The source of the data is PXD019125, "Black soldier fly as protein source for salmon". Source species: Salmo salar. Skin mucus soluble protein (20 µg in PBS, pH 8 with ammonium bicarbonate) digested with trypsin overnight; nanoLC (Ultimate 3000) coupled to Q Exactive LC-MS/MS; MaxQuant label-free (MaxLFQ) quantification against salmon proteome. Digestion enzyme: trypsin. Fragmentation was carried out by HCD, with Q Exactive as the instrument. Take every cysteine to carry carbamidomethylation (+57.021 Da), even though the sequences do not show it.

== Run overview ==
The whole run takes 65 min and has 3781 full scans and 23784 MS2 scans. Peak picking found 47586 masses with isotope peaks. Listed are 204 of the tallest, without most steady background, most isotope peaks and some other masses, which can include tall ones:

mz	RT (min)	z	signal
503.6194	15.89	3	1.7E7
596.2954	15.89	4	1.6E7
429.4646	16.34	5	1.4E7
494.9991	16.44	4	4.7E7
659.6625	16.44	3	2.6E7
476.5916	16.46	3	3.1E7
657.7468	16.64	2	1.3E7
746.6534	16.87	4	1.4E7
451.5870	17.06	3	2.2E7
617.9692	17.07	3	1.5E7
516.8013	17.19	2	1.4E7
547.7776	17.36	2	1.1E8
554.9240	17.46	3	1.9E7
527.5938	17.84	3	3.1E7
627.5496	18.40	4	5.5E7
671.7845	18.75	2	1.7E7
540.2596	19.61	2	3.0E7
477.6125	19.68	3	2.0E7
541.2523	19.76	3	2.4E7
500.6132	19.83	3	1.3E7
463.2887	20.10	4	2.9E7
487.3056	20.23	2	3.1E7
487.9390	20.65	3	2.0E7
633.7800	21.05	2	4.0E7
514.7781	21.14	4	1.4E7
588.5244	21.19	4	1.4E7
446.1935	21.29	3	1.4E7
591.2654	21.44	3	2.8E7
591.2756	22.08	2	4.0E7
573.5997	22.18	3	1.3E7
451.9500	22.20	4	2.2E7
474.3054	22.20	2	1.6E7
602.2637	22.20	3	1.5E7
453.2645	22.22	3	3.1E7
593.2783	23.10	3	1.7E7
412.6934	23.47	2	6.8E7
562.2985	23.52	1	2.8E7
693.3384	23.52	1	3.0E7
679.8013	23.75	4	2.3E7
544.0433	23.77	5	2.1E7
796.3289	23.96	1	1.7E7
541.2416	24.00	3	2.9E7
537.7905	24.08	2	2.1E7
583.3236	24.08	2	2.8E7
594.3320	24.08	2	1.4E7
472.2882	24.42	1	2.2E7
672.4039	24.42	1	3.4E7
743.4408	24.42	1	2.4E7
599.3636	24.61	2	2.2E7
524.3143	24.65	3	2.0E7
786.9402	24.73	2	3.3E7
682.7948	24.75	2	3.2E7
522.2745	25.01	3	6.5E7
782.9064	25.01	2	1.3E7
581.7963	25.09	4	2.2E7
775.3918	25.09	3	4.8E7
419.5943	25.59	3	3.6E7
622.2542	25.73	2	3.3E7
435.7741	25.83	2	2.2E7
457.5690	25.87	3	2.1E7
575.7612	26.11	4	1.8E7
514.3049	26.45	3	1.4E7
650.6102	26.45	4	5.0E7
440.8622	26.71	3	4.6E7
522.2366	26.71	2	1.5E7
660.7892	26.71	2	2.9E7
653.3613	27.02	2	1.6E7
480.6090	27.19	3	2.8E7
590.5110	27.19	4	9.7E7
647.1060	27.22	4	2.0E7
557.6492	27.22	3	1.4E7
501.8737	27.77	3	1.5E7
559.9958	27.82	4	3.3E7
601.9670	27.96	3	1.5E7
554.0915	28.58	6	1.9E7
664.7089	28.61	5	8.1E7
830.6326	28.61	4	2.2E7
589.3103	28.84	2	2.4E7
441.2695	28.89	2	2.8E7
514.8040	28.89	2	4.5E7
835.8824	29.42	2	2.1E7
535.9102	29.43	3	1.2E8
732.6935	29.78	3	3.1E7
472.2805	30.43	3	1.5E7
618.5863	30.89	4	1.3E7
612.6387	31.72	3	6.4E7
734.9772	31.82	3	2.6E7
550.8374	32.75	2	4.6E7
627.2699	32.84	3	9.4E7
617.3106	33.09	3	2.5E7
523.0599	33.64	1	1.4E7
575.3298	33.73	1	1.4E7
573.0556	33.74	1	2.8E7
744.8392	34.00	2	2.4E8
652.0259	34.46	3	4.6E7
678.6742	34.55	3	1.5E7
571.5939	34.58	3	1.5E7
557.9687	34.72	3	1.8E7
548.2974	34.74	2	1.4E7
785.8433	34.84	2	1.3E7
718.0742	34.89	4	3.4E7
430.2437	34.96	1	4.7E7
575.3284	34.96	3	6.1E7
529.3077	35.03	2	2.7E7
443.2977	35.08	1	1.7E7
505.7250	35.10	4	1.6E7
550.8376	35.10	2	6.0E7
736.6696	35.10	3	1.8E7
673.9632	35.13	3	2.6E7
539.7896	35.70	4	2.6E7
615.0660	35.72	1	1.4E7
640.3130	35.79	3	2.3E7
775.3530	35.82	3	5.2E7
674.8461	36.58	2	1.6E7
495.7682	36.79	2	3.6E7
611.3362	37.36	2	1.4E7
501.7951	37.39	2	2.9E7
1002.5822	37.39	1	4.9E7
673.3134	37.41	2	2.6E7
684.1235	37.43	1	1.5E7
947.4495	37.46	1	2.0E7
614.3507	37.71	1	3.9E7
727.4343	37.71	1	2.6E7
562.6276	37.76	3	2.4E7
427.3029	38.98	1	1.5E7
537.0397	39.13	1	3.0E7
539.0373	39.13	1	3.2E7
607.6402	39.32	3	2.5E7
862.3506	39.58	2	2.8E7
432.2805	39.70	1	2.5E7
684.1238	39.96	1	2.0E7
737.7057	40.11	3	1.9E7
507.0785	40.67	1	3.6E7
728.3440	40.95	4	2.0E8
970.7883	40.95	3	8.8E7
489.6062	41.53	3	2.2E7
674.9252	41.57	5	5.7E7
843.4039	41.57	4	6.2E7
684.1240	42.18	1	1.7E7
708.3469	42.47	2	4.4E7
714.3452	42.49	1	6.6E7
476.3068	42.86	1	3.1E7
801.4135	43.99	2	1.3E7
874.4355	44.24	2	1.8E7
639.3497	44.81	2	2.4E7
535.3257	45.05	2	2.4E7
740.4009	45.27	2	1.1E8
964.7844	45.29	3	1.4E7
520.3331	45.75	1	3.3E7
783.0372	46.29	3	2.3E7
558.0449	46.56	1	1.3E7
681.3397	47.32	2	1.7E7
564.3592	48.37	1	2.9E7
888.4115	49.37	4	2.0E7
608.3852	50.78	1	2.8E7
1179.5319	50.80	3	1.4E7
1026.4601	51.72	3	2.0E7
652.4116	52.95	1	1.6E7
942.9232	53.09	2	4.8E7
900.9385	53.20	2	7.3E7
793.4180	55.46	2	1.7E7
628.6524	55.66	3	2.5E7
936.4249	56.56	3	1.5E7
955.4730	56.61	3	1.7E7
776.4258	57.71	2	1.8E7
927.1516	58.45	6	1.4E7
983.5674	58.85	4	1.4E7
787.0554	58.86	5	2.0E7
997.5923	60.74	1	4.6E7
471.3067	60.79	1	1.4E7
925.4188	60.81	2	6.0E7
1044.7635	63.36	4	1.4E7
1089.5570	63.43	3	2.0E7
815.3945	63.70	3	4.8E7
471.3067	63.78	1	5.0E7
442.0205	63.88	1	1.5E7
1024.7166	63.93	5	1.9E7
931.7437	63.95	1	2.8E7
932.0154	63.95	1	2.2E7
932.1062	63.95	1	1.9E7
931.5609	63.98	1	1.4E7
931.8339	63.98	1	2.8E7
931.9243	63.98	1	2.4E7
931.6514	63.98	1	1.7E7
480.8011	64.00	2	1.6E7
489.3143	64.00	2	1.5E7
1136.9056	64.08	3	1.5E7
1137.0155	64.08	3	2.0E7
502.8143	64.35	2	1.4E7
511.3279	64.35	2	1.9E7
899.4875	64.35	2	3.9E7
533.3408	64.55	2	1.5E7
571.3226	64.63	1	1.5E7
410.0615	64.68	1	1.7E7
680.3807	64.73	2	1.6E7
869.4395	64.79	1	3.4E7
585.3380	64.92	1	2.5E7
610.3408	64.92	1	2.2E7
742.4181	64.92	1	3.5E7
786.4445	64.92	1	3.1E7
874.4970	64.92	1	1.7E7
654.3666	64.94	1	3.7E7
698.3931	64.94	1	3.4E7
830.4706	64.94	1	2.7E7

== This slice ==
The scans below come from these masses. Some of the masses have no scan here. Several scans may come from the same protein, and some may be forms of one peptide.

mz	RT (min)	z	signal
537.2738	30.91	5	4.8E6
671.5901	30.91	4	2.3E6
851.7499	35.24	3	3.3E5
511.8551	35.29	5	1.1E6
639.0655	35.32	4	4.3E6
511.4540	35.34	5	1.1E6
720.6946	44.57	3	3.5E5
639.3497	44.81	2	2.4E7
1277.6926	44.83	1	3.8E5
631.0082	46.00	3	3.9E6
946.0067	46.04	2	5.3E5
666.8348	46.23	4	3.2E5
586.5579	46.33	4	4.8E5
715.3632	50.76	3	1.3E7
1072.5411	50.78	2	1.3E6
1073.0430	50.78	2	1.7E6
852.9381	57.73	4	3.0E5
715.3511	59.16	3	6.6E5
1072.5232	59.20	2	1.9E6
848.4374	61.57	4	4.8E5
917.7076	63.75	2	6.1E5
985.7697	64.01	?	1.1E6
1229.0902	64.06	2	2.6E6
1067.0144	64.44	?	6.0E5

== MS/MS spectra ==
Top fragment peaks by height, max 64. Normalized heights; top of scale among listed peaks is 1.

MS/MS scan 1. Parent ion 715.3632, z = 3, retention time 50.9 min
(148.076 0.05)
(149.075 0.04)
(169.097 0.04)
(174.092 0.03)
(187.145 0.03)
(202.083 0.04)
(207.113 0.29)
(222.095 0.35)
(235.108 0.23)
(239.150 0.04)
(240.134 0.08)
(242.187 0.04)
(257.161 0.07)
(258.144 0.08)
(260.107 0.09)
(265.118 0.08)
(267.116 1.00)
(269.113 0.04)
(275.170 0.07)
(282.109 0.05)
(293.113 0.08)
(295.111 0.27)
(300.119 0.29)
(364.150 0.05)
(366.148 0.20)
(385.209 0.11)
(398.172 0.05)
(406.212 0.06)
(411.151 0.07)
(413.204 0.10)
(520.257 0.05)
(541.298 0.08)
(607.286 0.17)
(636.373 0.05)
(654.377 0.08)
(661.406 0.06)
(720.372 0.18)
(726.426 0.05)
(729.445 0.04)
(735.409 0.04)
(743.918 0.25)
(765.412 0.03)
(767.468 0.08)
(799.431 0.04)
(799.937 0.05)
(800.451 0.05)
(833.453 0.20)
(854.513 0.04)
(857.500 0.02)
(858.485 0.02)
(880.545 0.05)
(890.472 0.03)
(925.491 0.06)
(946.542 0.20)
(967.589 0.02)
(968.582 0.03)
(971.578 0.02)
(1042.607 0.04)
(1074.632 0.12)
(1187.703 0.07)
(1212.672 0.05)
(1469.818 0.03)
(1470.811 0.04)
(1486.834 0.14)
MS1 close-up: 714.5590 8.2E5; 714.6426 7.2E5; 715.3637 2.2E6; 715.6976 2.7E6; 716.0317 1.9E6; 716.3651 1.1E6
Call: MYAYEPSDIKLLLSNMQK 0.99
Identified fragments:
(148.076 0.05) [?]
(149.075 0.04) [?]
(169.097 0.04) [?]
(174.092 0.03) [?]
(187.145 0.03) [?]
(202.083 0.04) [internal-SN]
(207.113 0.29) [internal-YA-28]
(222.095 0.35) [?]
(235.108 0.23) [internal-YA]
(239.150 0.04) [?]
(240.134 0.08) [?]
(242.187 0.04) [internal-IK]
(257.161 0.07) [y2-18]
(258.144 0.08) [y2-17]
(260.107 0.09) [internal-MQ]
(265.118 0.08) [internal-YE-28]
(267.116 1.00) [a2]
(269.113 0.04) [?]
(275.170 0.07) [y2]
(282.109 0.05) [internal-PSD-18]
(293.113 0.08) [internal-YE]
(295.111 0.27) [b2]
(300.119 0.29) [internal-PSD]
(364.150 0.05) [internal-AYE]
(366.148 0.20) [b3]
(385.209 0.11) [?]
(398.172 0.05) [internal-YAY]
(406.212 0.06) [y3]
(411.151 0.07) [?]
(413.204 0.10) [internal-PSDI]
(520.257 0.05) [y4]
(541.298 0.08) [internal-PSDIK]
(607.286 0.17) [y5]
(636.373 0.05) [?]
(654.377 0.08) [internal-PSDIKL]
(661.406 0.06) [?]
(720.372 0.18) [y6]
(726.426 0.05) [?]
(729.445 0.04) [?]
(735.409 0.04) [y13-17^2]
(743.918 0.25) [y13^2]
(765.412 0.03) [?]
(767.468 0.08) [?]
(799.431 0.04) [y14-18^2]
(799.937 0.05) [y14-18^2+i]
(800.451 0.05) [?]
(833.453 0.20) [y7]
(854.513 0.04) [?]
(857.500 0.02) [?]
(858.485 0.02) [?]
(880.545 0.05) [?]
(890.472 0.03) [?]
(925.491 0.06) [y16^2]
(946.542 0.20) [y8]
(967.589 0.02) [?]
(968.582 0.03) [?]
(971.578 0.02) [?]
(1042.607 0.04) [?]
(1074.632 0.12) [y9]
(1187.703 0.07) [?]
(1212.672 0.05) [?]
(1469.818 0.03) [?]
(1470.811 0.04) [?]
(1486.834 0.14) [y13]

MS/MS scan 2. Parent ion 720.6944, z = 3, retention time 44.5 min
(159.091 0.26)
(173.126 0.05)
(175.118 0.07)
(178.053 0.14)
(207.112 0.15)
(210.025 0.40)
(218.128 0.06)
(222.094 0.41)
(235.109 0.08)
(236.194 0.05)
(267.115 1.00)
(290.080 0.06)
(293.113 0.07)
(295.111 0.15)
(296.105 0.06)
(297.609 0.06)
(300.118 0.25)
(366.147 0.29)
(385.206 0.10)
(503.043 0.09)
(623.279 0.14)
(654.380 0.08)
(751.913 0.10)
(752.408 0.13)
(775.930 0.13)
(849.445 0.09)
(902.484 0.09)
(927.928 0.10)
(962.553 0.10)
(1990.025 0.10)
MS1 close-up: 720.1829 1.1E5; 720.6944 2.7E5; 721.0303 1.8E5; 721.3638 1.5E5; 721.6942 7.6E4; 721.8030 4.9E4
Relative to scan 1, this peptide measures about 15.99 Da heavier. Recurring here: scan 1's b2 and b3. Moved by the same mass, divided by the ion's charge: that scan's y5 to 623.279, y7 to 849.445, y13^2 to 751.913.
Call: MYAYEPSDIKLLLSNM(+15.99)QK 0.90
Identified fragments:
(159.091 0.26) [?]
(173.126 0.05) [?]
(175.118 0.07) [?]
(178.053 0.14) [?]
(207.112 0.15) [?]
(210.025 0.40) [?]
(218.128 0.06) [?]
(222.094 0.41) [?]
(235.109 0.08) [?]
(236.194 0.05) [?]
(267.115 1.00) [a2]
(290.080 0.06) [?]
(293.113 0.07) [?]
(295.111 0.15) [b2]
(296.105 0.06) [?]
(297.609 0.06) [?]
(300.118 0.25) [internal-PSD]
(366.147 0.29) [b3]
(385.206 0.10) [?]
(503.043 0.09) [?]
(623.279 0.14) [y5]
(654.380 0.08) [internal-PSDIKL]
(751.913 0.10) [y13^2]
(752.408 0.13) [?]
(775.930 0.13) [?]
(849.445 0.09) [y7]
(902.484 0.09) [?]
(927.928 0.10) [?]
(962.553 0.10) [?]
(1990.025 0.10) [?]

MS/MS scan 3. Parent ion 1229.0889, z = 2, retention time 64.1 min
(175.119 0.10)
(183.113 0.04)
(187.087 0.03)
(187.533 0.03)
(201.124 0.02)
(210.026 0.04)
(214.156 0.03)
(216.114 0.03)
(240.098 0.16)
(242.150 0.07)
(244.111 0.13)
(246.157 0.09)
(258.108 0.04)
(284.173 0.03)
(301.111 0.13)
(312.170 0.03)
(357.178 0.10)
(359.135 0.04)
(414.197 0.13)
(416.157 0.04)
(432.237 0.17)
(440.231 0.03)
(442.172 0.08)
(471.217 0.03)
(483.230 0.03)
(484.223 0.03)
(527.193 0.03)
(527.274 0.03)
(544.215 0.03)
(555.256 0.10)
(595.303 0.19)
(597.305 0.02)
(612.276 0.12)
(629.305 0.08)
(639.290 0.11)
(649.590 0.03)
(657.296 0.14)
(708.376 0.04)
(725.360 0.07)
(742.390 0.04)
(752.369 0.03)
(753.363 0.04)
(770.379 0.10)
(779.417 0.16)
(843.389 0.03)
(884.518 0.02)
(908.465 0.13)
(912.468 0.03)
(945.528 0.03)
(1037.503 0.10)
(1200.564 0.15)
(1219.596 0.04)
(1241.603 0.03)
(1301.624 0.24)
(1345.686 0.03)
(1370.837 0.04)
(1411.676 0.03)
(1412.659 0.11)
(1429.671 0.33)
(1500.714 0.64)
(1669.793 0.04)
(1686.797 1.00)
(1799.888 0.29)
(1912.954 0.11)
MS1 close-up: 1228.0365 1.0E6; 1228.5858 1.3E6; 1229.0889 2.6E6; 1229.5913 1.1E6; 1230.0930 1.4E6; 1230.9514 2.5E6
Call: GWGDQLIWAQTYEEALYWAR at M+1 0.98
Identified fragments:
(175.119 0.10) [y1]
(183.113 0.04) [?]
(187.087 0.03) [?]
(187.533 0.03) [?]
(201.124 0.02) [?]
(210.026 0.04) [?]
(214.156 0.03) [internal-QL-28]
(216.114 0.03) [a2]
(240.098 0.16) [?]
(242.150 0.07) [internal-QL]
(244.111 0.13) [b2]
(246.157 0.09) [y2]
(258.108 0.04) [?]
(284.173 0.03) [?]
(301.111 0.13) [?]
(312.170 0.03) [?]
(357.178 0.10) [internal-DQL]
(359.135 0.04) [internal-WGD]
(414.197 0.13) [internal-GDQL]
(416.157 0.04) [b4]
(432.237 0.17) [y3]
(440.231 0.03) [?]
(442.172 0.08) [?]
(471.217 0.03) [?]
(483.230 0.03) [?]
(484.223 0.03) [?]
(527.193 0.03) [b5-17]
(527.274 0.03) [?]
(544.215 0.03) [b5]
(555.256 0.10) [?]
(595.303 0.19) [y4]
(597.305 0.02) [?]
(612.276 0.12) [?]
(629.305 0.08) [a6]
(639.290 0.11) [b6-18]
(649.590 0.03) [?]
(657.296 0.14) [b6]
(708.376 0.04) [y5]
(725.360 0.07) [?]
(742.390 0.04) [a7]
(752.369 0.03) [b7-18]
(753.363 0.04) [b7-17]
(770.379 0.10) [b7]
(779.417 0.16) [y6]
(843.389 0.03) [?]
(884.518 0.02) [?]
(908.465 0.13) [y7]
(912.468 0.03) [?]
(945.528 0.03) [?]
(1037.503 0.10) [y8]
(1200.564 0.15) [y9]
(1219.596 0.04) [precursor-18^2]
(1241.603 0.03) [?]
(1301.624 0.24) [y10]
(1345.686 0.03) [?]
(1370.837 0.04) [?]
(1411.676 0.03) [y11-18]
(1412.659 0.11) [y11-17]
(1429.671 0.33) [y11]
(1500.714 0.64) [y12]
(1669.793 0.04) [y13-17]
(1686.797 1.00) [y13]
(1799.888 0.29) [y14]
(1912.954 0.11) [y15]

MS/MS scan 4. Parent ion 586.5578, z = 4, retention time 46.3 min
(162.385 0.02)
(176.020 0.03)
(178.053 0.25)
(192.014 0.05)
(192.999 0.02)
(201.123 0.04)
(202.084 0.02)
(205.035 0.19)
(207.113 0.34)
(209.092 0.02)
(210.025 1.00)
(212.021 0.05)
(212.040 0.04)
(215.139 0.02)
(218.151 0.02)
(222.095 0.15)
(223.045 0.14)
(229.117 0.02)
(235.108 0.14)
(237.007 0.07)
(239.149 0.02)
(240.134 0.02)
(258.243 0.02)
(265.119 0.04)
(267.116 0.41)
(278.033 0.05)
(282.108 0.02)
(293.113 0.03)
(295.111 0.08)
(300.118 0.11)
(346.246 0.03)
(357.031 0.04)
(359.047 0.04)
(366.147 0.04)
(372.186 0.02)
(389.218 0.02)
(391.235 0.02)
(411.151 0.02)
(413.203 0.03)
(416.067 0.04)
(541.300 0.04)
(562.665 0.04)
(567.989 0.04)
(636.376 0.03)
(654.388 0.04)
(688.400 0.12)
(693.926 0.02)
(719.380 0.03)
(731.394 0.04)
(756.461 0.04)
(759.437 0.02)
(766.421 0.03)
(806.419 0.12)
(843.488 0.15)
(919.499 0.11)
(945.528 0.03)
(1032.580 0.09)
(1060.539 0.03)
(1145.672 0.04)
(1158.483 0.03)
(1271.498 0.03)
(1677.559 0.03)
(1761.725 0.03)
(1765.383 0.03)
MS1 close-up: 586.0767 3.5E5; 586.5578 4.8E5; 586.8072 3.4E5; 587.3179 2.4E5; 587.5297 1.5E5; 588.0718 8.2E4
Compared with scan 1, the neutral mass is about 199.13 Da heavier. Recurring here: that scan's b2 and b3. Shifted by that mass: scan 1's y4 to 719.380 (y6 here), y5 to 806.419 (y7 here), y6 to 919.499 (y8 here), y7 to 1032.580 (y9 here), y8 to 1145.672 (y10 here).
Call: MYAYEPSDIKLLLSNMQKAK 0.99
Identified fragments:
(162.385 0.02) [?]
(176.020 0.03) [?]
(178.053 0.25) [?]
(192.014 0.05) [?]
(192.999 0.02) [?]
(201.123 0.04) [y2-17]
(202.084 0.02) [?]
(205.035 0.19) [?]
(207.113 0.34) [?]
(209.092 0.02) [?]
(210.025 1.00) [?]
(212.021 0.05) [?]
(212.040 0.04) [?]
(215.139 0.02) [?]
(218.151 0.02) [y2]
(222.095 0.15) [?]
(223.045 0.14) [?]
(229.117 0.02) [?]
(235.108 0.14) [?]
(237.007 0.07) [?]
(239.149 0.02) [?]
(240.134 0.02) [?]
(258.243 0.02) [?]
(265.119 0.04) [?]
(267.116 0.41) [a2]
(278.033 0.05) [?]
(282.108 0.02) [internal-PSD-18]
(293.113 0.03) [?]
(295.111 0.08) [b2]
(300.118 0.11) [internal-PSD]
(346.246 0.03) [y3]
(357.031 0.04) [?]
(359.047 0.04) [?]
(366.147 0.04) [b3]
(372.186 0.02) [?]
(389.218 0.02) [?]
(391.235 0.02) [?]
(411.151 0.02) [?]
(413.203 0.03) [internal-PSDI]
(416.067 0.04) [?]
(541.300 0.04) [internal-PSDIK]
(562.665 0.04) [y15^3]
(567.989 0.04) [?]
(636.376 0.03) [?]
(654.388 0.04) [?]
(688.400 0.12) [?]
(693.926 0.02) [y12^2]
(719.380 0.03) [y6]
(731.394 0.04) [?]
(756.461 0.04) [?]
(759.437 0.02) [?]
(766.421 0.03) [?]
(806.419 0.12) [y7]
(843.488 0.15) [y15^2]
(919.499 0.11) [y8]
(945.528 0.03) [?]
(1032.580 0.09) [y9]
(1060.539 0.03) [?]
(1145.672 0.04) [y10]
(1158.483 0.03) [?]
(1271.498 0.03) [?]
(1677.559 0.03) [?]
(1761.725 0.03) [?]
(1765.383 0.03) [?]

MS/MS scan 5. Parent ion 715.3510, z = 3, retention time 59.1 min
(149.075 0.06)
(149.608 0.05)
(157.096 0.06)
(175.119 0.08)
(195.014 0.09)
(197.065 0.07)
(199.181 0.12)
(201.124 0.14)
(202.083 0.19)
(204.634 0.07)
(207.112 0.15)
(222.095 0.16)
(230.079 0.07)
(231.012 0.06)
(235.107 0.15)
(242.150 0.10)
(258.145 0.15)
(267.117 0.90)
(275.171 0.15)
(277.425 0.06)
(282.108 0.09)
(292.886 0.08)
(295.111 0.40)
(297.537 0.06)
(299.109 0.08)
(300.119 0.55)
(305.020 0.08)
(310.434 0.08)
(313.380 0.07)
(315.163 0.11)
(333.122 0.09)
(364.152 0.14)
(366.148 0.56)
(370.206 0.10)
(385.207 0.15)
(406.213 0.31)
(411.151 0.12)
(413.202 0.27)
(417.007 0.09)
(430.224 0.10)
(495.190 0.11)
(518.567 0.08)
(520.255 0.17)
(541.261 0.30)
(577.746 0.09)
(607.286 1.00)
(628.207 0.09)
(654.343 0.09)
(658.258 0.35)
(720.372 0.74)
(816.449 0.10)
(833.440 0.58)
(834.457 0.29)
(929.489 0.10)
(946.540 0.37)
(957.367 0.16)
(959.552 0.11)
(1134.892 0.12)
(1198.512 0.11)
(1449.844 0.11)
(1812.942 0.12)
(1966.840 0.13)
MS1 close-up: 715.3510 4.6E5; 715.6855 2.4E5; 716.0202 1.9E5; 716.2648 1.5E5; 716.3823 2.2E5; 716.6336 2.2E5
Call: MYAYEPSDIQLLLSNMQK 0.99
Identified fragments:
(149.075 0.06) [?]
(149.608 0.05) [?]
(157.096 0.06) [?]
(175.119 0.08) [?]
(195.014 0.09) [?]
(197.065 0.07) [?]
(199.181 0.12) [?]
(201.124 0.14) [internal-LS]
(202.083 0.19) [internal-SN]
(204.634 0.07) [?]
(207.112 0.15) [internal-YA-28]
(222.095 0.16) [?]
(230.079 0.07) [?]
(231.012 0.06) [?]
(235.107 0.15) [internal-YA]
(242.150 0.10) [internal-IQ]
(258.145 0.15) [y2-17]
(267.117 0.90) [a2]
(275.171 0.15) [y2]
(277.425 0.06) [?]
(282.108 0.09) [internal-PSD-18]
(292.886 0.08) [?]
(295.111 0.40) [b2]
(297.537 0.06) [?]
(299.109 0.08) [?]
(300.119 0.55) [internal-PSD]
(305.020 0.08) [?]
(310.434 0.08) [?]
(313.380 0.07) [?]
(315.163 0.11) [?]
(333.122 0.09) [internal-SNM]
(364.152 0.14) [internal-AYE]
(366.148 0.56) [b3]
(370.206 0.10) [?]
(385.207 0.15) [?]
(406.213 0.31) [y3]
(411.151 0.12) [?]
(413.202 0.27) [internal-PSDI]
(417.007 0.09) [?]
(430.224 0.10) [?]
(495.190 0.11) [?]
(518.567 0.08) [?]
(520.255 0.17) [y4]
(541.261 0.30) [internal-PSDIQ]
(577.746 0.09) [?]
(607.286 1.00) [y5]
(628.207 0.09) [?]
(654.343 0.09) [internal-PSDIQL]
(658.258 0.35) [b5]
(720.372 0.74) [y6]
(816.449 0.10) [?]
(833.440 0.58) [?]
(834.457 0.29) [?]
(929.489 0.10) [?]
(946.540 0.37) [y8]
(957.367 0.16) [b8]
(959.552 0.11) [?]
(1134.892 0.12) [?]
(1198.512 0.11) [b10]
(1449.844 0.11) [?]
(1812.942 0.12) [?]
(1966.840 0.13) [?]

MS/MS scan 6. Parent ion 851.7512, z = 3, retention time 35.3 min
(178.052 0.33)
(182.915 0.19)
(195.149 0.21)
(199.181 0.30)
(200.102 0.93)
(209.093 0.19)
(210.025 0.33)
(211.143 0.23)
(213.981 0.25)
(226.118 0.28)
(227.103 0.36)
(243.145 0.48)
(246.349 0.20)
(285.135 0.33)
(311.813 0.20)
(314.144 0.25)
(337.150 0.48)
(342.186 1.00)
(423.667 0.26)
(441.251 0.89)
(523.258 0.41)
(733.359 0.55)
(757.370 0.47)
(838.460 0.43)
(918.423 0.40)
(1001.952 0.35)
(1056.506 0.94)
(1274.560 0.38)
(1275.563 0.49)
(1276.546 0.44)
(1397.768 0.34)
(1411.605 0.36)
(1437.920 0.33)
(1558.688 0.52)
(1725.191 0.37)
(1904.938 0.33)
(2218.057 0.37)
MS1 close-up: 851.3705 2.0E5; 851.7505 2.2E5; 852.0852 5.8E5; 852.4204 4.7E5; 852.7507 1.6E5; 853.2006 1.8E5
Call: AQNKPLMVIFHLEDCPHSASMK 0.90
Identified fragments:
(178.052 0.33) [?]
(182.915 0.19) [?]
(195.149 0.21) [?]
(199.181 0.30) [?]
(200.102 0.93) [b2]
(209.093 0.19) [?]
(210.025 0.33) [?]
(211.143 0.23) [?]
(213.981 0.25) [?]
(226.118 0.28) [?]
(227.103 0.36) [?]
(243.145 0.48) [?]
(246.349 0.20) [?]
(285.135 0.33) [?]
(311.813 0.20) [?]
(314.144 0.25) [b3]
(337.150 0.48) [?]
(342.186 1.00) [internal-PLM]
(423.667 0.26) [?]
(441.251 0.89) [internal-PLMV]
(523.258 0.41) [y5]
(733.359 0.55) [?]
(757.370 0.47) [y7]
(838.460 0.43) [?]
(918.423 0.40) [?]
(1001.952 0.35) [?]
(1056.506 0.94) [y18^2]
(1274.560 0.38) [y11]
(1275.563 0.49) [y11+i]
(1276.546 0.44) [?]
(1397.768 0.34) [?]
(1411.605 0.36) [y12]
(1437.920 0.33) [?]
(1558.688 0.52) [y13]
(1725.191 0.37) [?]
(1904.938 0.33) [?]
(2218.057 0.37) [?]

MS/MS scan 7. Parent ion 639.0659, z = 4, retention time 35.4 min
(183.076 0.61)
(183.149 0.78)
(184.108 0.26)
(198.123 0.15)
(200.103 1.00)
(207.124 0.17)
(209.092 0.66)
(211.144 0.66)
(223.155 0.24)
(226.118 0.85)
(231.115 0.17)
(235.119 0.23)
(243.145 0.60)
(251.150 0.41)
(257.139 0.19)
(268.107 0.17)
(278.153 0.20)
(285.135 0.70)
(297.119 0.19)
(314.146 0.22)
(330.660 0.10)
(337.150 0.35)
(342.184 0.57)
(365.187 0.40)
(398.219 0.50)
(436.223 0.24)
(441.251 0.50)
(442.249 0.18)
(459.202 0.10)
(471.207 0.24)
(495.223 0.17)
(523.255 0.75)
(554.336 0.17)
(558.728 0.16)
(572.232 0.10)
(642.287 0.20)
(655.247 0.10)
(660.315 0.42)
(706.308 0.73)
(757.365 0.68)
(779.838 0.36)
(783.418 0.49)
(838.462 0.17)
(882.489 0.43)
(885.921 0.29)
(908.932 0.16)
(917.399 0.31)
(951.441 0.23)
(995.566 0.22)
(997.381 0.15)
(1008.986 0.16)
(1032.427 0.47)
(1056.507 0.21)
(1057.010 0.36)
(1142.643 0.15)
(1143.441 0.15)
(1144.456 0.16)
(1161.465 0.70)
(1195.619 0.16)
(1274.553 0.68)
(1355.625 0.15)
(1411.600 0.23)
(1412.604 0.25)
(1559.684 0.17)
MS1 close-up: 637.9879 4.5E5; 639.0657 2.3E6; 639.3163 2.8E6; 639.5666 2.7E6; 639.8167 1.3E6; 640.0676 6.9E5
Same neutral mass as scan 6, in a different charge state and at about the same time. Shared peaks include scan 6's b2, b3, y5, y7, y11, y12 and y18^2.
Call: AQNKPLMVIFHLEDCPHSASMK 0.99
Identified fragments:
(183.076 0.61) [b2-17]
(183.149 0.78) [internal-PL-28]
(184.108 0.26) [?]
(198.123 0.15) [?]
(200.103 1.00) [b2]
(207.124 0.17) [internal-PH-28]
(209.092 0.66) [?]
(211.144 0.66) [internal-PL]
(223.155 0.24) [internal-HL-28]
(226.118 0.85) [?]
(231.115 0.17) [internal-MV]
(235.119 0.23) [internal-PH]
(243.145 0.60) [internal-NK]
(251.150 0.41) [internal-HL]
(257.139 0.19) [internal-FH-28]
(268.107 0.17) [?]
(278.153 0.20) [y2]
(285.135 0.70) [internal-FH]
(297.119 0.19) [b3-17]
(314.146 0.22) [b3]
(330.660 0.10) [y6^2]
(337.150 0.35) [?]
(342.184 0.57) [internal-PLM]
(365.187 0.40) [y3]
(398.219 0.50) [internal-IFH]
(436.223 0.24) [y4]
(441.251 0.50) [internal-PLMV]
(442.249 0.18) [?]
(459.202 0.10) [y8^2]
(471.207 0.24) [y12^3]
(495.223 0.17) [internal-HLED]
(523.255 0.75) [y5]
(554.336 0.17) [internal-PLMVI]
(558.728 0.16) [?]
(572.232 0.10) [y10-18^2]
(642.287 0.20) [?]
(655.247 0.10) [?]
(660.315 0.42) [y6]
(706.308 0.73) [y12^2]
(757.365 0.68) [y7]
(779.838 0.36) [y13^2]
(783.418 0.49) [b7]
(838.462 0.17) [?]
(882.489 0.43) [b8]
(885.921 0.29) [y15^2]
(908.932 0.16) [?]
(917.399 0.31) [y8]
(951.441 0.23) [y16^2]
(995.566 0.22) [b9]
(997.381 0.15) [?]
(1008.986 0.16) [?]
(1032.427 0.47) [y9]
(1056.507 0.21) [y18^2]
(1057.010 0.36) [y18^2+i]
(1142.643 0.15) [b10]
(1143.441 0.15) [y10-18]
(1144.456 0.16) [?]
(1161.465 0.70) [y10]
(1195.619 0.16) [?]
(1274.553 0.68) [y11]
(1355.625 0.15) [?]
(1411.600 0.23) [y12]
(1412.604 0.25) [y12+i]
(1559.684 0.17) [?]

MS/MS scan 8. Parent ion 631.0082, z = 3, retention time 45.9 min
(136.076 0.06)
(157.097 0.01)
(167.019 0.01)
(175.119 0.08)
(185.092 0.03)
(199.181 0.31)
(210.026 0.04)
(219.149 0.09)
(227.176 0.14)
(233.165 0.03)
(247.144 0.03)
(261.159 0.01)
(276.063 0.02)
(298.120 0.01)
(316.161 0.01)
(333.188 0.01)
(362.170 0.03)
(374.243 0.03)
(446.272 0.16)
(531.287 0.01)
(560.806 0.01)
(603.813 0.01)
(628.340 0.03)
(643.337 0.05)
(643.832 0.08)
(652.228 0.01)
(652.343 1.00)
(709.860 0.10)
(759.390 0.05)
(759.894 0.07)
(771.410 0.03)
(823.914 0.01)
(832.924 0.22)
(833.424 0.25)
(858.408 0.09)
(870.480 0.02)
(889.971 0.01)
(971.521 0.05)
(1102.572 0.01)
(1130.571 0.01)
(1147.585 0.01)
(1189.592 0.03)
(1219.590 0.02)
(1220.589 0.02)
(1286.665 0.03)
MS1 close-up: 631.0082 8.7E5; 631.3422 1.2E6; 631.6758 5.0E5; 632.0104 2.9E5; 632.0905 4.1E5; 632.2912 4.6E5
Call: IIFVDPSMTVRADITGR 0.99
Identified fragments:
(136.076 0.06) [?]
(157.097 0.01) [internal-PS-28]
(167.019 0.01) [?]
(175.119 0.08) [y1]
(185.092 0.03) [internal-PS]
(199.181 0.31) [a2]
(210.026 0.04) [?]
(219.149 0.09) [internal-FV-28]
(227.176 0.14) [b2]
(233.165 0.03) [internal-IF-28]
(247.144 0.03) [internal-FV]
(261.159 0.01) [internal-IF]
(276.063 0.02) [?]
(298.120 0.01) [?]
(316.161 0.01) [y3-17]
(333.188 0.01) [y3]
(362.170 0.03) [internal-FVD]
(374.243 0.03) [b3]
(446.272 0.16) [y4]
(531.287 0.01) [?]
(560.806 0.01) [?]
(603.813 0.01) [y11^2]
(628.340 0.03) [?]
(643.337 0.05) [y12-18^2]
(643.832 0.08) [y12-17^2]
(652.228 0.01) [?]
(652.343 1.00) [y12^2]
(709.860 0.10) [y13^2]
(759.390 0.05) [y14^2]
(759.894 0.07) [y14^2+i]
(771.410 0.03) [y7-17]
(823.914 0.01) [y15-18^2]
(832.924 0.22) [y15^2]
(833.424 0.25) [y15^2+i]
(858.408 0.09) [?]
(870.480 0.02) [y8-17]
(889.971 0.01) [?]
(971.521 0.05) [y9-17]
(1102.572 0.01) [y10-17]
(1130.571 0.01) [?]
(1147.585 0.01) [?]
(1189.592 0.03) [y11-17]
(1219.590 0.02) [?]
(1220.589 0.02) [?]
(1286.665 0.03) [?]

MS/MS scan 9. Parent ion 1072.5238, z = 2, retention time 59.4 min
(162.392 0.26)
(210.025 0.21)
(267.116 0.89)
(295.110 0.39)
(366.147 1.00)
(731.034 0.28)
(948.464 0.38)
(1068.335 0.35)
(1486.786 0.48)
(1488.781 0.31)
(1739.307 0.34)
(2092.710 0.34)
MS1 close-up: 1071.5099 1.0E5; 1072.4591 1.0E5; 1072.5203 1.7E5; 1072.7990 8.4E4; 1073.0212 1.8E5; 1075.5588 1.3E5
Call: MYAYEPSDIQLLLSNMQK 0.60
Identified fragments:
(162.392 0.26) [?]
(210.025 0.21) [?]
(267.116 0.89) [a2]
(295.110 0.39) [b2]
(366.147 1.00) [b3]
(731.034 0.28) [?]
(948.464 0.38) [?]
(1068.335 0.35) [?]
(1486.786 0.48) [y13]
(1488.781 0.31) [?]
(1739.307 0.34) [?]
(2092.710 0.34) [?]

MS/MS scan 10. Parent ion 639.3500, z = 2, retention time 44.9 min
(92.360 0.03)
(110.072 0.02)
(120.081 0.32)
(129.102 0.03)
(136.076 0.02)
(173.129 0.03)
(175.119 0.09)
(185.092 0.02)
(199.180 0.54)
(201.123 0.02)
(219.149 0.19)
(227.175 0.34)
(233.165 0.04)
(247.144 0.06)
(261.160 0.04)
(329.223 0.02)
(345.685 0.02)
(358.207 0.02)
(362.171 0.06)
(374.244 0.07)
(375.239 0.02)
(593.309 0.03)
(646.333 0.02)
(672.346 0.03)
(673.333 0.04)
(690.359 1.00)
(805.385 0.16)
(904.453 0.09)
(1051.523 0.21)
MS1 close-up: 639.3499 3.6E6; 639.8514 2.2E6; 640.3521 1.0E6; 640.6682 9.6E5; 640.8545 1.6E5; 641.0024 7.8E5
Relative to scan 8, this peptide measures about 613.32 Da lighter. Recurring here: scan 8's b2, b3 and y1. Moved by the same mass, divided by the ion's charge: that scan's y12^2 to 345.685 (y6^2 here).
Call: IIFVDPSMTVR 0.99
Identified fragments:
(92.360 0.03) [?]
(110.072 0.02) [?]
(120.081 0.32) [imm F]
(129.102 0.03) [?]
(136.076 0.02) [?]
(173.129 0.03) [internal-TV-28]
(175.119 0.09) [y1]
(185.092 0.02) [internal-PS]
(199.180 0.54) [a2]
(201.123 0.02) [internal-TV]
(219.149 0.19) [internal-FV-28]
(227.175 0.34) [b2]
(233.165 0.04) [internal-IF-28]
(247.144 0.06) [internal-FV]
(261.160 0.04) [internal-IF]
(329.223 0.02) [?]
(345.685 0.02) [y6^2]
(358.207 0.02) [y3-17]
(362.171 0.06) [internal-FVD]
(374.244 0.07) [b3]
(375.239 0.02) [y3]
(593.309 0.03) [y5]
(646.333 0.02) [?]
(672.346 0.03) [y6-18]
(673.333 0.04) [y6-17]
(690.359 1.00) [y6]
(805.385 0.16) [y7]
(904.453 0.09) [y8]
(1051.523 0.21) [y9]

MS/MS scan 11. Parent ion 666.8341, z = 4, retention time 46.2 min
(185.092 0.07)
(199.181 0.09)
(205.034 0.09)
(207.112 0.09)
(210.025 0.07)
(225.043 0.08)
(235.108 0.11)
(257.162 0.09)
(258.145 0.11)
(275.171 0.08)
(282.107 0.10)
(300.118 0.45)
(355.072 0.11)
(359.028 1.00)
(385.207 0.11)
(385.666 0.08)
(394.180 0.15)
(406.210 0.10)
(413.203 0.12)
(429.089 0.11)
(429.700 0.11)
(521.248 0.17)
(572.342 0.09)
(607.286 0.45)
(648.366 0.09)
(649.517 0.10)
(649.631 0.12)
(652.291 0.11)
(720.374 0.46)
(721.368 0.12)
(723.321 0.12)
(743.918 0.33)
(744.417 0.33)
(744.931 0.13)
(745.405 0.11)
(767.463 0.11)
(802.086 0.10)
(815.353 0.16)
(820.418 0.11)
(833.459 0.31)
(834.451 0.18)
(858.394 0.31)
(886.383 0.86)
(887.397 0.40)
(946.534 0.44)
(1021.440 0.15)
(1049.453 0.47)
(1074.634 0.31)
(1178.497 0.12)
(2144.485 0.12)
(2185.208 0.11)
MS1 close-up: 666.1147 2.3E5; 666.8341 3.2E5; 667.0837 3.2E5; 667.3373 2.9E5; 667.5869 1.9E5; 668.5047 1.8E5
Relative to scan 1, this peptide measures about 520.24 Da heavier. Recurring here: that scan's y2, y3, y5, y6, y7, y8, y9 and y13^2. Shifted by that mass: scan 1's b2 to 815.353 (b6 here), b3 to 886.383 (b7 here).
Call: YSNRMYAYEPSDIKLLLSNMQK 0.99
Identified fragments:
(185.092 0.07) [internal-PS]
(199.181 0.09) [?]
(205.034 0.09) [?]
(207.112 0.09) [internal-YA-28]
(210.025 0.07) [?]
(225.043 0.08) [?]
(235.108 0.11) [internal-YA]
(257.162 0.09) [y2-18]
(258.145 0.11) [y2-17]
(275.171 0.08) [y2]
(282.107 0.10) [internal-PSD-18]
(300.118 0.45) [internal-PSD]
(355.072 0.11) [?]
(359.028 1.00) [?]
(385.207 0.11) [?]
(385.666 0.08) [?]
(394.180 0.15) [?]
(406.210 0.10) [y3]
(413.203 0.12) [internal-PSDI]
(429.089 0.11) [?]
(429.700 0.11) [?]
(521.248 0.17) [b4]
(572.342 0.09) [?]
(607.286 0.45) [y5]
(648.366 0.09) [?]
(649.517 0.10) [?]
(649.631 0.12) [?]
(652.291 0.11) [b5]
(720.374 0.46) [y6]
(721.368 0.12) [?]
(723.321 0.12) [?]
(743.918 0.33) [y13^2]
(744.417 0.33) [y13^2+i]
(744.931 0.13) [?]
(745.405 0.11) [?]
(767.463 0.11) [?]
(802.086 0.10) [?]
(815.353 0.16) [b6]
(820.418 0.11) [?]
(833.459 0.31) [y7]
(834.451 0.18) [?]
(858.394 0.31) [a7]
(886.383 0.86) [b7]
(887.397 0.40) [?]
(946.534 0.44) [y8]
(1021.440 0.15) [?]
(1049.453 0.47) [b8]
(1074.634 0.31) [y9]
(1178.497 0.12) [b9]
(2144.485 0.12) [?]
(2185.208 0.11) [?]

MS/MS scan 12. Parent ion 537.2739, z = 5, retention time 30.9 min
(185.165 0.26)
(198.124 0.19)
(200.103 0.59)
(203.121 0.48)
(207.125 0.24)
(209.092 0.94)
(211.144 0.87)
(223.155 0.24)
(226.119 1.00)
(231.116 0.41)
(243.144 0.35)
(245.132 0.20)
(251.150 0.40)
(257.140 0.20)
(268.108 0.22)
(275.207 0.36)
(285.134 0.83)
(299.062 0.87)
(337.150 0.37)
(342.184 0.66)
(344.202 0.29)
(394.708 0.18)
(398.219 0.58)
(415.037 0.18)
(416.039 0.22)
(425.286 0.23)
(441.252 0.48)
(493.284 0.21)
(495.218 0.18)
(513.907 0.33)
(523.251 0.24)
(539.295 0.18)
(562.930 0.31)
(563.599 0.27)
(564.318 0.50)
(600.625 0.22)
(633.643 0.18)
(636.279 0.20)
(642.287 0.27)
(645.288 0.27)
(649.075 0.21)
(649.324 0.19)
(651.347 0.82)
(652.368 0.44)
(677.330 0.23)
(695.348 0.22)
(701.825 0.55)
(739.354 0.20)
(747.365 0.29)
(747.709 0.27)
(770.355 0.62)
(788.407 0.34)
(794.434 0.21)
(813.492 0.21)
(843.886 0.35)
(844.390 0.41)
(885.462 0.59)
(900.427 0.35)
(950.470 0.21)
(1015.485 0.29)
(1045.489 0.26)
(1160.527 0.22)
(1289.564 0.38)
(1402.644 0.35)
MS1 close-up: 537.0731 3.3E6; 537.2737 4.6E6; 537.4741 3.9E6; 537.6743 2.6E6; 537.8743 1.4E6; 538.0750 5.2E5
Call: AQNKPLMVIFHLEDCPHSASMKK at M+1 0.99
Identified fragments:
(185.165 0.26) [?]
(198.124 0.19) [?]
(200.103 0.59) [b2]
(203.121 0.48) [internal-MV-28]
(207.125 0.24) [?]
(209.092 0.94) [?]
(211.144 0.87) [internal-PL]
(223.155 0.24) [internal-HL-28]
(226.119 1.00) [?]
(231.116 0.41) [internal-MV]
(243.144 0.35) [internal-NK]
(245.132 0.20) [internal-LM]
(251.150 0.40) [internal-HL]
(257.140 0.20) [internal-FH-28]
(268.108 0.22) [?]
(275.207 0.36) [y2]
(285.134 0.83) [internal-FH]
(299.062 0.87) [?]
(337.150 0.37) [?]
(342.184 0.66) [internal-PLM]
(344.202 0.29) [internal-LMV]
(394.708 0.18) [y7^2]
(398.219 0.58) [internal-IFH]
(415.037 0.18) [?]
(416.039 0.22) [?]
(425.286 0.23) [?]
(441.252 0.48) [internal-PLMV]
(493.284 0.21) [y4]
(495.218 0.18) [internal-HLED]
(513.907 0.33) [y13^3]
(523.251 0.24) [y9^2]
(539.295 0.18) [b5]
(562.930 0.31) [y14^3]
(563.599 0.27) [?]
(564.318 0.50) [y5]
(600.625 0.22) [y15^3]
(633.643 0.18) [y16^3]
(636.279 0.20) [y11-18^2]
(642.287 0.27) [?]
(645.288 0.27) [y11^2]
(649.075 0.21) [?]
(649.324 0.19) [?]
(651.347 0.82) [y6]
(652.368 0.44) [b6]
(677.330 0.23) [y17^3]
(695.348 0.22) [?]
(701.825 0.55) [y12^2]
(739.354 0.20) [?]
(747.365 0.29) [y19^3]
(747.709 0.27) [?]
(770.355 0.62) [y13^2]
(788.407 0.34) [y7]
(794.434 0.21) [?]
(813.492 0.21) [?]
(843.886 0.35) [y14^2]
(844.390 0.41) [y14^2+i]
(885.462 0.59) [y8]
(900.427 0.35) [y15^2]
(950.470 0.21) [?]
(1015.485 0.29) [y17^2]
(1045.489 0.26) [y9]
(1160.527 0.22) [y10]
(1289.564 0.38) [y11]
(1402.644 0.35) [y12]

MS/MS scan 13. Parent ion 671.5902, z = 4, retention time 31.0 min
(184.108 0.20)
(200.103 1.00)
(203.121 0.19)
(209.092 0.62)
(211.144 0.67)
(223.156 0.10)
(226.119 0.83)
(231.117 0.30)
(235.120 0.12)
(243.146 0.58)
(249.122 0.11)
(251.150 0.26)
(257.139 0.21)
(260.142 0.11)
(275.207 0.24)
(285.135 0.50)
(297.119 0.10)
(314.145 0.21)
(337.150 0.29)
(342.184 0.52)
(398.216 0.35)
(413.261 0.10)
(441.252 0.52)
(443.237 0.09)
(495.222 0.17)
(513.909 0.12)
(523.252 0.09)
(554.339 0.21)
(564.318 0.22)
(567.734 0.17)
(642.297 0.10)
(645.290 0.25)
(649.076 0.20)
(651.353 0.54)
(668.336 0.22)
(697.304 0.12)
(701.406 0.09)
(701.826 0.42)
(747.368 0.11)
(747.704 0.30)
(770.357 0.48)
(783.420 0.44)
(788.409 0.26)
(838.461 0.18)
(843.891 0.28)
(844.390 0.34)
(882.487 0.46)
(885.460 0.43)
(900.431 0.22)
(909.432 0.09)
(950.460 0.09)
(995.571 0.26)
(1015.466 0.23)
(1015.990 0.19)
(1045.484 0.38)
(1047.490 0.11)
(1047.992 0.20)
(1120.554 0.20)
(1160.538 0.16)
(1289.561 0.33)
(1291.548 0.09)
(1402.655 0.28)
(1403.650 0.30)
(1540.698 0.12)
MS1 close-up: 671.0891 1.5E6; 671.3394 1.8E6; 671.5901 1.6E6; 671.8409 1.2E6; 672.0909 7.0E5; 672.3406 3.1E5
Call: AQNKPLMVIFHLEDCPHSASMKK at M+2 0.99
Identified fragments:
(184.108 0.20) [?]
(200.103 1.00) [b2]
(203.121 0.19) [internal-MV-28]
(209.092 0.62) [?]
(211.144 0.67) [internal-PL]
(223.156 0.10) [internal-HL-28]
(226.119 0.83) [?]
(231.117 0.30) [internal-MV]
(235.120 0.12) [internal-PH]
(243.146 0.58) [internal-NK]
(249.122 0.11) [?]
(251.150 0.26) [internal-HL]
(257.139 0.21) [internal-FH-28]
(260.142 0.11) [internal-MK]
(275.207 0.24) [y2]
(285.135 0.50) [internal-FH]
(297.119 0.10) [b3-17]
(314.145 0.21) [b3]
(337.150 0.29) [?]
(342.184 0.52) [internal-PLM]
(398.216 0.35) [internal-IFH]
(413.261 0.10) [?]
(441.252 0.52) [internal-PLMV]
(443.237 0.09) [y8^2]
(495.222 0.17) [internal-HLED]
(513.909 0.12) [y13^3]
(523.252 0.09) [y9^2]
(554.339 0.21) [internal-PLMVI]
(564.318 0.22) [y5]
(567.734 0.17) [?]
(642.297 0.10) [?]
(645.290 0.25) [y11^2]
(649.076 0.20) [?]
(651.353 0.54) [y6]
(668.336 0.22) [?]
(697.304 0.12) [?]
(701.406 0.09) [internal-PLMVIF]
(701.826 0.42) [y12^2]
(747.368 0.11) [y19^3]
(747.704 0.30) [y19^3+i]
(770.357 0.48) [y13^2]
(783.420 0.44) [b7]
(788.409 0.26) [y7]
(838.461 0.18) [?]
(843.891 0.28) [y14^2]
(844.390 0.34) [y14^2+i]
(882.487 0.46) [b8]
(885.460 0.43) [y8]
(900.431 0.22) [y15^2]
(909.432 0.09) [?]
(950.460 0.09) [?]
(995.571 0.26) [b9]
(1015.466 0.23) [?]
(1015.990 0.19) [b17^2]
(1045.484 0.38) [y9]
(1047.490 0.11) [?]
(1047.992 0.20) [?]
(1120.554 0.20) [y19^2]
(1160.538 0.16) [?]
(1289.561 0.33) [y11]
(1291.548 0.09) [?]
(1402.655 0.28) [y12]
(1403.650 0.30) [y12+i]
(1540.698 0.12) [?]

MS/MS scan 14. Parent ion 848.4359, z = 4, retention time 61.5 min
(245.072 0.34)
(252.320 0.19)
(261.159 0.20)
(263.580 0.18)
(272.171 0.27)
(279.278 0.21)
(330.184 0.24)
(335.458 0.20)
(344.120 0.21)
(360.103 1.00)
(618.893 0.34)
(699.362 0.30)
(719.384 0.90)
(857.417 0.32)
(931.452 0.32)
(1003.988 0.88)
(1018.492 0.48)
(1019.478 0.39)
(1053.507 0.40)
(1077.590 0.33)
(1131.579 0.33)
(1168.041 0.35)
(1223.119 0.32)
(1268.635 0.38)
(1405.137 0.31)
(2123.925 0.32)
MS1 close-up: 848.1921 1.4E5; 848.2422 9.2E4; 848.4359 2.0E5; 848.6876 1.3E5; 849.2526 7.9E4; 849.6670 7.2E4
Call: VLDEDFIILNLVYETTDKHLSPDGQYVPR at M+1 0.90
Identified fragments:
(245.072 0.34) [?]
(252.320 0.19) [?]
(261.159 0.20) [?]
(263.580 0.18) [?]
(272.171 0.27) [y2]
(279.278 0.21) [?]
(330.184 0.24) [?]
(335.458 0.20) [?]
(344.120 0.21) [?]
(360.103 1.00) [internal-DED]
(618.893 0.34) [?]
(699.362 0.30) [?]
(719.384 0.90) [y6]
(857.417 0.32) [y15^2]
(931.452 0.32) [y8]
(1003.988 0.88) [?]
(1018.492 0.48) [y9]
(1019.478 0.39) [?]
(1053.507 0.40) [?]
(1077.590 0.33) [?]
(1131.579 0.33) [y10]
(1168.041 0.35) [?]
(1223.119 0.32) [y21^2]
(1268.635 0.38) [y11]
(1405.137 0.31) [?]
(2123.925 0.32) [?]

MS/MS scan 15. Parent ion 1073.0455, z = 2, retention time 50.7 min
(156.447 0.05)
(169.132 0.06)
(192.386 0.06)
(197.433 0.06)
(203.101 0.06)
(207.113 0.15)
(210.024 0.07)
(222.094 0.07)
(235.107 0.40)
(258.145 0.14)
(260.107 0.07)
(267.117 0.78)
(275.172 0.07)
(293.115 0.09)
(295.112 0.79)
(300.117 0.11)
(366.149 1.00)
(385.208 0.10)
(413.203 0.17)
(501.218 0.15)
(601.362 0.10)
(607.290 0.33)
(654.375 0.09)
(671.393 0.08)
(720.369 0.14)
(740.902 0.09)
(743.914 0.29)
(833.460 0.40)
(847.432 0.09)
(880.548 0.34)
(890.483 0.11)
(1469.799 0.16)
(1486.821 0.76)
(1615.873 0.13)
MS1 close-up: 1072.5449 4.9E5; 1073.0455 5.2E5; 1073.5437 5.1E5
Call: MYAYEPSDIKLLLSNMQK at M+1 0.90
Identified fragments:
(156.447 0.05) [?]
(169.132 0.06) [?]
(192.386 0.06) [?]
(197.433 0.06) [?]
(203.101 0.06) [?]
(207.113 0.15) [internal-YA-28]
(210.024 0.07) [?]
(222.094 0.07) [?]
(235.107 0.40) [internal-YA]
(258.145 0.14) [y2-17]
(260.107 0.07) [internal-MQ]
(267.117 0.78) [a2]
(275.172 0.07) [y2]
(293.115 0.09) [internal-YE]
(295.112 0.79) [b2]
(300.117 0.11) [internal-PSD]
(366.149 1.00) [b3]
(385.208 0.10) [?]
(413.203 0.17) [internal-PSDI]
(501.218 0.15) [?]
(601.362 0.10) [?]
(607.290 0.33) [y5]
(654.375 0.09) [?]
(671.393 0.08) [?]
(720.369 0.14) [y6]
(740.902 0.09) [?]
(743.914 0.29) [y13^2]
(833.460 0.40) [y7]
(847.432 0.09) [?]
(880.548 0.34) [?]
(890.483 0.11) [?]
(1469.799 0.16) [y13-17]
(1486.821 0.76) [y13]
(1615.873 0.13) [y14]

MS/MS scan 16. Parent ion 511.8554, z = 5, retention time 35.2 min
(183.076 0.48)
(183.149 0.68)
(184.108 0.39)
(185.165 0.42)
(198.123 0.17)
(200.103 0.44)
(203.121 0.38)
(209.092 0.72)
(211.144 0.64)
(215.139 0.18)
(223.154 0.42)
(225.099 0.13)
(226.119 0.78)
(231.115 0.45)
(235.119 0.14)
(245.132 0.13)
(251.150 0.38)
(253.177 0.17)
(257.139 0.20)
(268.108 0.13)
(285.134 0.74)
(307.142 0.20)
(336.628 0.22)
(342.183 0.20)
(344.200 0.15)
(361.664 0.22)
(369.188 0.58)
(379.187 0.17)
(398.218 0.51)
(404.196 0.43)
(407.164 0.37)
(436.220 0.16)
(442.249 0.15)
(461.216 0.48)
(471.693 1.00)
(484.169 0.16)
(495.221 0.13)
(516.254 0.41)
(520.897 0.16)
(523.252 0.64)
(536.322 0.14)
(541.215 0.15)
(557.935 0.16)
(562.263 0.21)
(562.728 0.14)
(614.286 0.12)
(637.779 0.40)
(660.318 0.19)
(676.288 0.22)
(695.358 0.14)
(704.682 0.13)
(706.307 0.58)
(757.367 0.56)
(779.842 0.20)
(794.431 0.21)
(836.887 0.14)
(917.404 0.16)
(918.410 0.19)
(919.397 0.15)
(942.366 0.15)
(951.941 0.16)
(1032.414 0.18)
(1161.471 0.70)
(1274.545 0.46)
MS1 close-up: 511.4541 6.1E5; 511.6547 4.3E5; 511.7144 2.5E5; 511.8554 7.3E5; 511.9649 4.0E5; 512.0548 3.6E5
Call: AQNKPLMVIFHLEDCPHSASMK at M+2 0.99
Identified fragments:
(183.076 0.48) [b2-17]
(183.149 0.68) [?]
(184.108 0.39) [?]
(185.165 0.42) [?]
(198.123 0.17) [?]
(200.103 0.44) [b2]
(203.121 0.38) [?]
(209.092 0.72) [?]
(211.144 0.64) [?]
(215.139 0.18) [?]
(223.154 0.42) [?]
(225.099 0.13) [?]
(226.119 0.78) [?]
(231.115 0.45) [?]
(235.119 0.14) [?]
(245.132 0.13) [?]
(251.150 0.38) [?]
(253.177 0.17) [?]
(257.139 0.20) [?]
(268.108 0.13) [?]
(285.134 0.74) [?]
(307.142 0.20) [?]
(336.628 0.22) [?]
(342.183 0.20) [internal-PLM]
(344.200 0.15) [internal-LMV]
(361.664 0.22) [?]
(369.188 0.58) [?]
(379.187 0.17) [y7^2]
(398.218 0.51) [internal-IFH]
(404.196 0.43) [?]
(407.164 0.37) [?]
(436.220 0.16) [y4]
(442.249 0.15) [b4]
(461.216 0.48) [?]
(471.693 1.00) [?]
(484.169 0.16) [?]
(495.221 0.13) [internal-HLED]
(516.254 0.41) [?]
(520.897 0.16) [?]
(523.252 0.64) [y5]
(536.322 0.14) [?]
(541.215 0.15) [?]
(557.935 0.16) [y14^3]
(562.263 0.21) [?]
(562.728 0.14) [?]
(614.286 0.12) [?]
(637.779 0.40) [y11^2]
(660.318 0.19) [y6]
(676.288 0.22) [?]
(695.358 0.14) [?]
(704.682 0.13) [y18^3]
(706.307 0.58) [y12^2]
(757.367 0.56) [y7]
(779.842 0.20) [y13^2]
(794.431 0.21) [?]
(836.887 0.14) [?]
(917.404 0.16) [y8]
(918.410 0.19) [y8+i]
(919.397 0.15) [?]
(942.366 0.15) [?]
(951.941 0.16) [?]
(1032.414 0.18) [y9]
(1161.471 0.70) [y10]
(1274.545 0.46) [y11]

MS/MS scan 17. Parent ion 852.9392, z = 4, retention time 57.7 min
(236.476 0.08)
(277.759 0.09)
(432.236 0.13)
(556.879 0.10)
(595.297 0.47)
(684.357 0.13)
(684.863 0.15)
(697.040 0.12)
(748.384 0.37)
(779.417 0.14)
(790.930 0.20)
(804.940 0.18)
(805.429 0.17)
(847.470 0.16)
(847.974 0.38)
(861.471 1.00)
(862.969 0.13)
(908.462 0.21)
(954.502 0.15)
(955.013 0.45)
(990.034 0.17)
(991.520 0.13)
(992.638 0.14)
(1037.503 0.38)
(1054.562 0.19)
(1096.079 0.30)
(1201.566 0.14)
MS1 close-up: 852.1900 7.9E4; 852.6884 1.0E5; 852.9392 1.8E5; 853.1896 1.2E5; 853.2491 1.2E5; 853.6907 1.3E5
Call: RIPQTLSRGWGDQLIWAQTYEEALYWAR at M+1 0.90
Identified fragments:
(236.476 0.08) [?]
(277.759 0.09) [?]
(432.236 0.13) [y3]
(556.879 0.10) [?]
(595.297 0.47) [y4]
(684.357 0.13) [b12^2]
(684.863 0.15) [b12^2+i]
(697.040 0.12) [?]
(748.384 0.37) [b13^2]
(779.417 0.14) [y6]
(790.930 0.20) [?]
(804.940 0.18) [b14^2]
(805.429 0.17) [?]
(847.470 0.16) [?]
(847.974 0.38) [?]
(861.471 1.00) [b15^2]
(862.969 0.13) [?]
(908.462 0.21) [y7]
(954.502 0.15) [b16^2]
(955.013 0.45) [?]
(990.034 0.17) [b17^2]
(991.520 0.13) [?]
(992.638 0.14) [?]
(1037.503 0.38) [y8]
(1054.562 0.19) [?]
(1096.079 0.30) [b19-17^2]
(1201.566 0.14) [?]

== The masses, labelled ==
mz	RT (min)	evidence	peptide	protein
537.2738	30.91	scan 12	AQNKPLMVIFHLEDCPHSASMKK at M+1	AGR2
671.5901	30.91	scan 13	AQNKPLMVIFHLEDCPHSASMKK at M+2	AGR2
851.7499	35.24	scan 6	AQNKPLMVIFHLEDCPHSASMK	AGR2
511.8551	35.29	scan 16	AQNKPLMVIFHLEDCPHSASMK at M+2	AGR2
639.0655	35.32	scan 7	AQNKPLMVIFHLEDCPHSASMK	AGR2
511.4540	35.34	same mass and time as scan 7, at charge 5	AQNKPLMVIFHLEDCPHSASMK	AGR2
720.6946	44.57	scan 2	MYAYEPSDIKLLLSNM(+15.99)QK	AGR2
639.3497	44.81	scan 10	IIFVDPSMTVR	AGR2
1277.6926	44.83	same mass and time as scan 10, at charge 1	IIFVDPSMTVR	AGR2
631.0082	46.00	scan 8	IIFVDPSMTVRADITGR	AGR2
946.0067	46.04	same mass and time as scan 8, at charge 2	IIFVDPSMTVRADITGR	AGR2
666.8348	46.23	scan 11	YSNRMYAYEPSDIKLLLSNMQK	AGR2
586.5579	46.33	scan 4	MYAYEPSDIKLLLSNMQKAK	AGR2
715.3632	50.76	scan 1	MYAYEPSDIKLLLSNMQK	AGR2
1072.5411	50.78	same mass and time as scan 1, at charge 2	MYAYEPSDIKLLLSNMQK	AGR2
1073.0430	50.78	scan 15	MYAYEPSDIKLLLSNMQK at M+1	AGR2
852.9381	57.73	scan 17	RIPQTLSRGWGDQLIWAQTYEEALYWAR at M+1	AGR2
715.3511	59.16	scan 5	MYAYEPSDIQLLLSNMQK	a variant or close relative of AGR2
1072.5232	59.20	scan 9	MYAYEPSDIQLLLSNMQK (uncertain)	a variant or close relative of AGR2, if the peptide is right
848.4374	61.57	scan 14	VLDEDFIILNLVYETTDKHLSPDGQYVPR at M+1	a variant or close relative of AGR2
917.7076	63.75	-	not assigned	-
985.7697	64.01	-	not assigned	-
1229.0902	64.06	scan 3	GWGDQLIWAQTYEEALYWAR at M+1	AGR2
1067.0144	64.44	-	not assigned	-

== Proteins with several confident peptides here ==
- Scans 1, 2, 3, 4, 5, 6, 7, 8, 10, 11, 12, 13, 14, 15, 16 and 17: 11 peptides of Anterior gradient protein 2 homolog (AGR2, B5X5B5) or of its close relatives. Scan 9 may belong here too.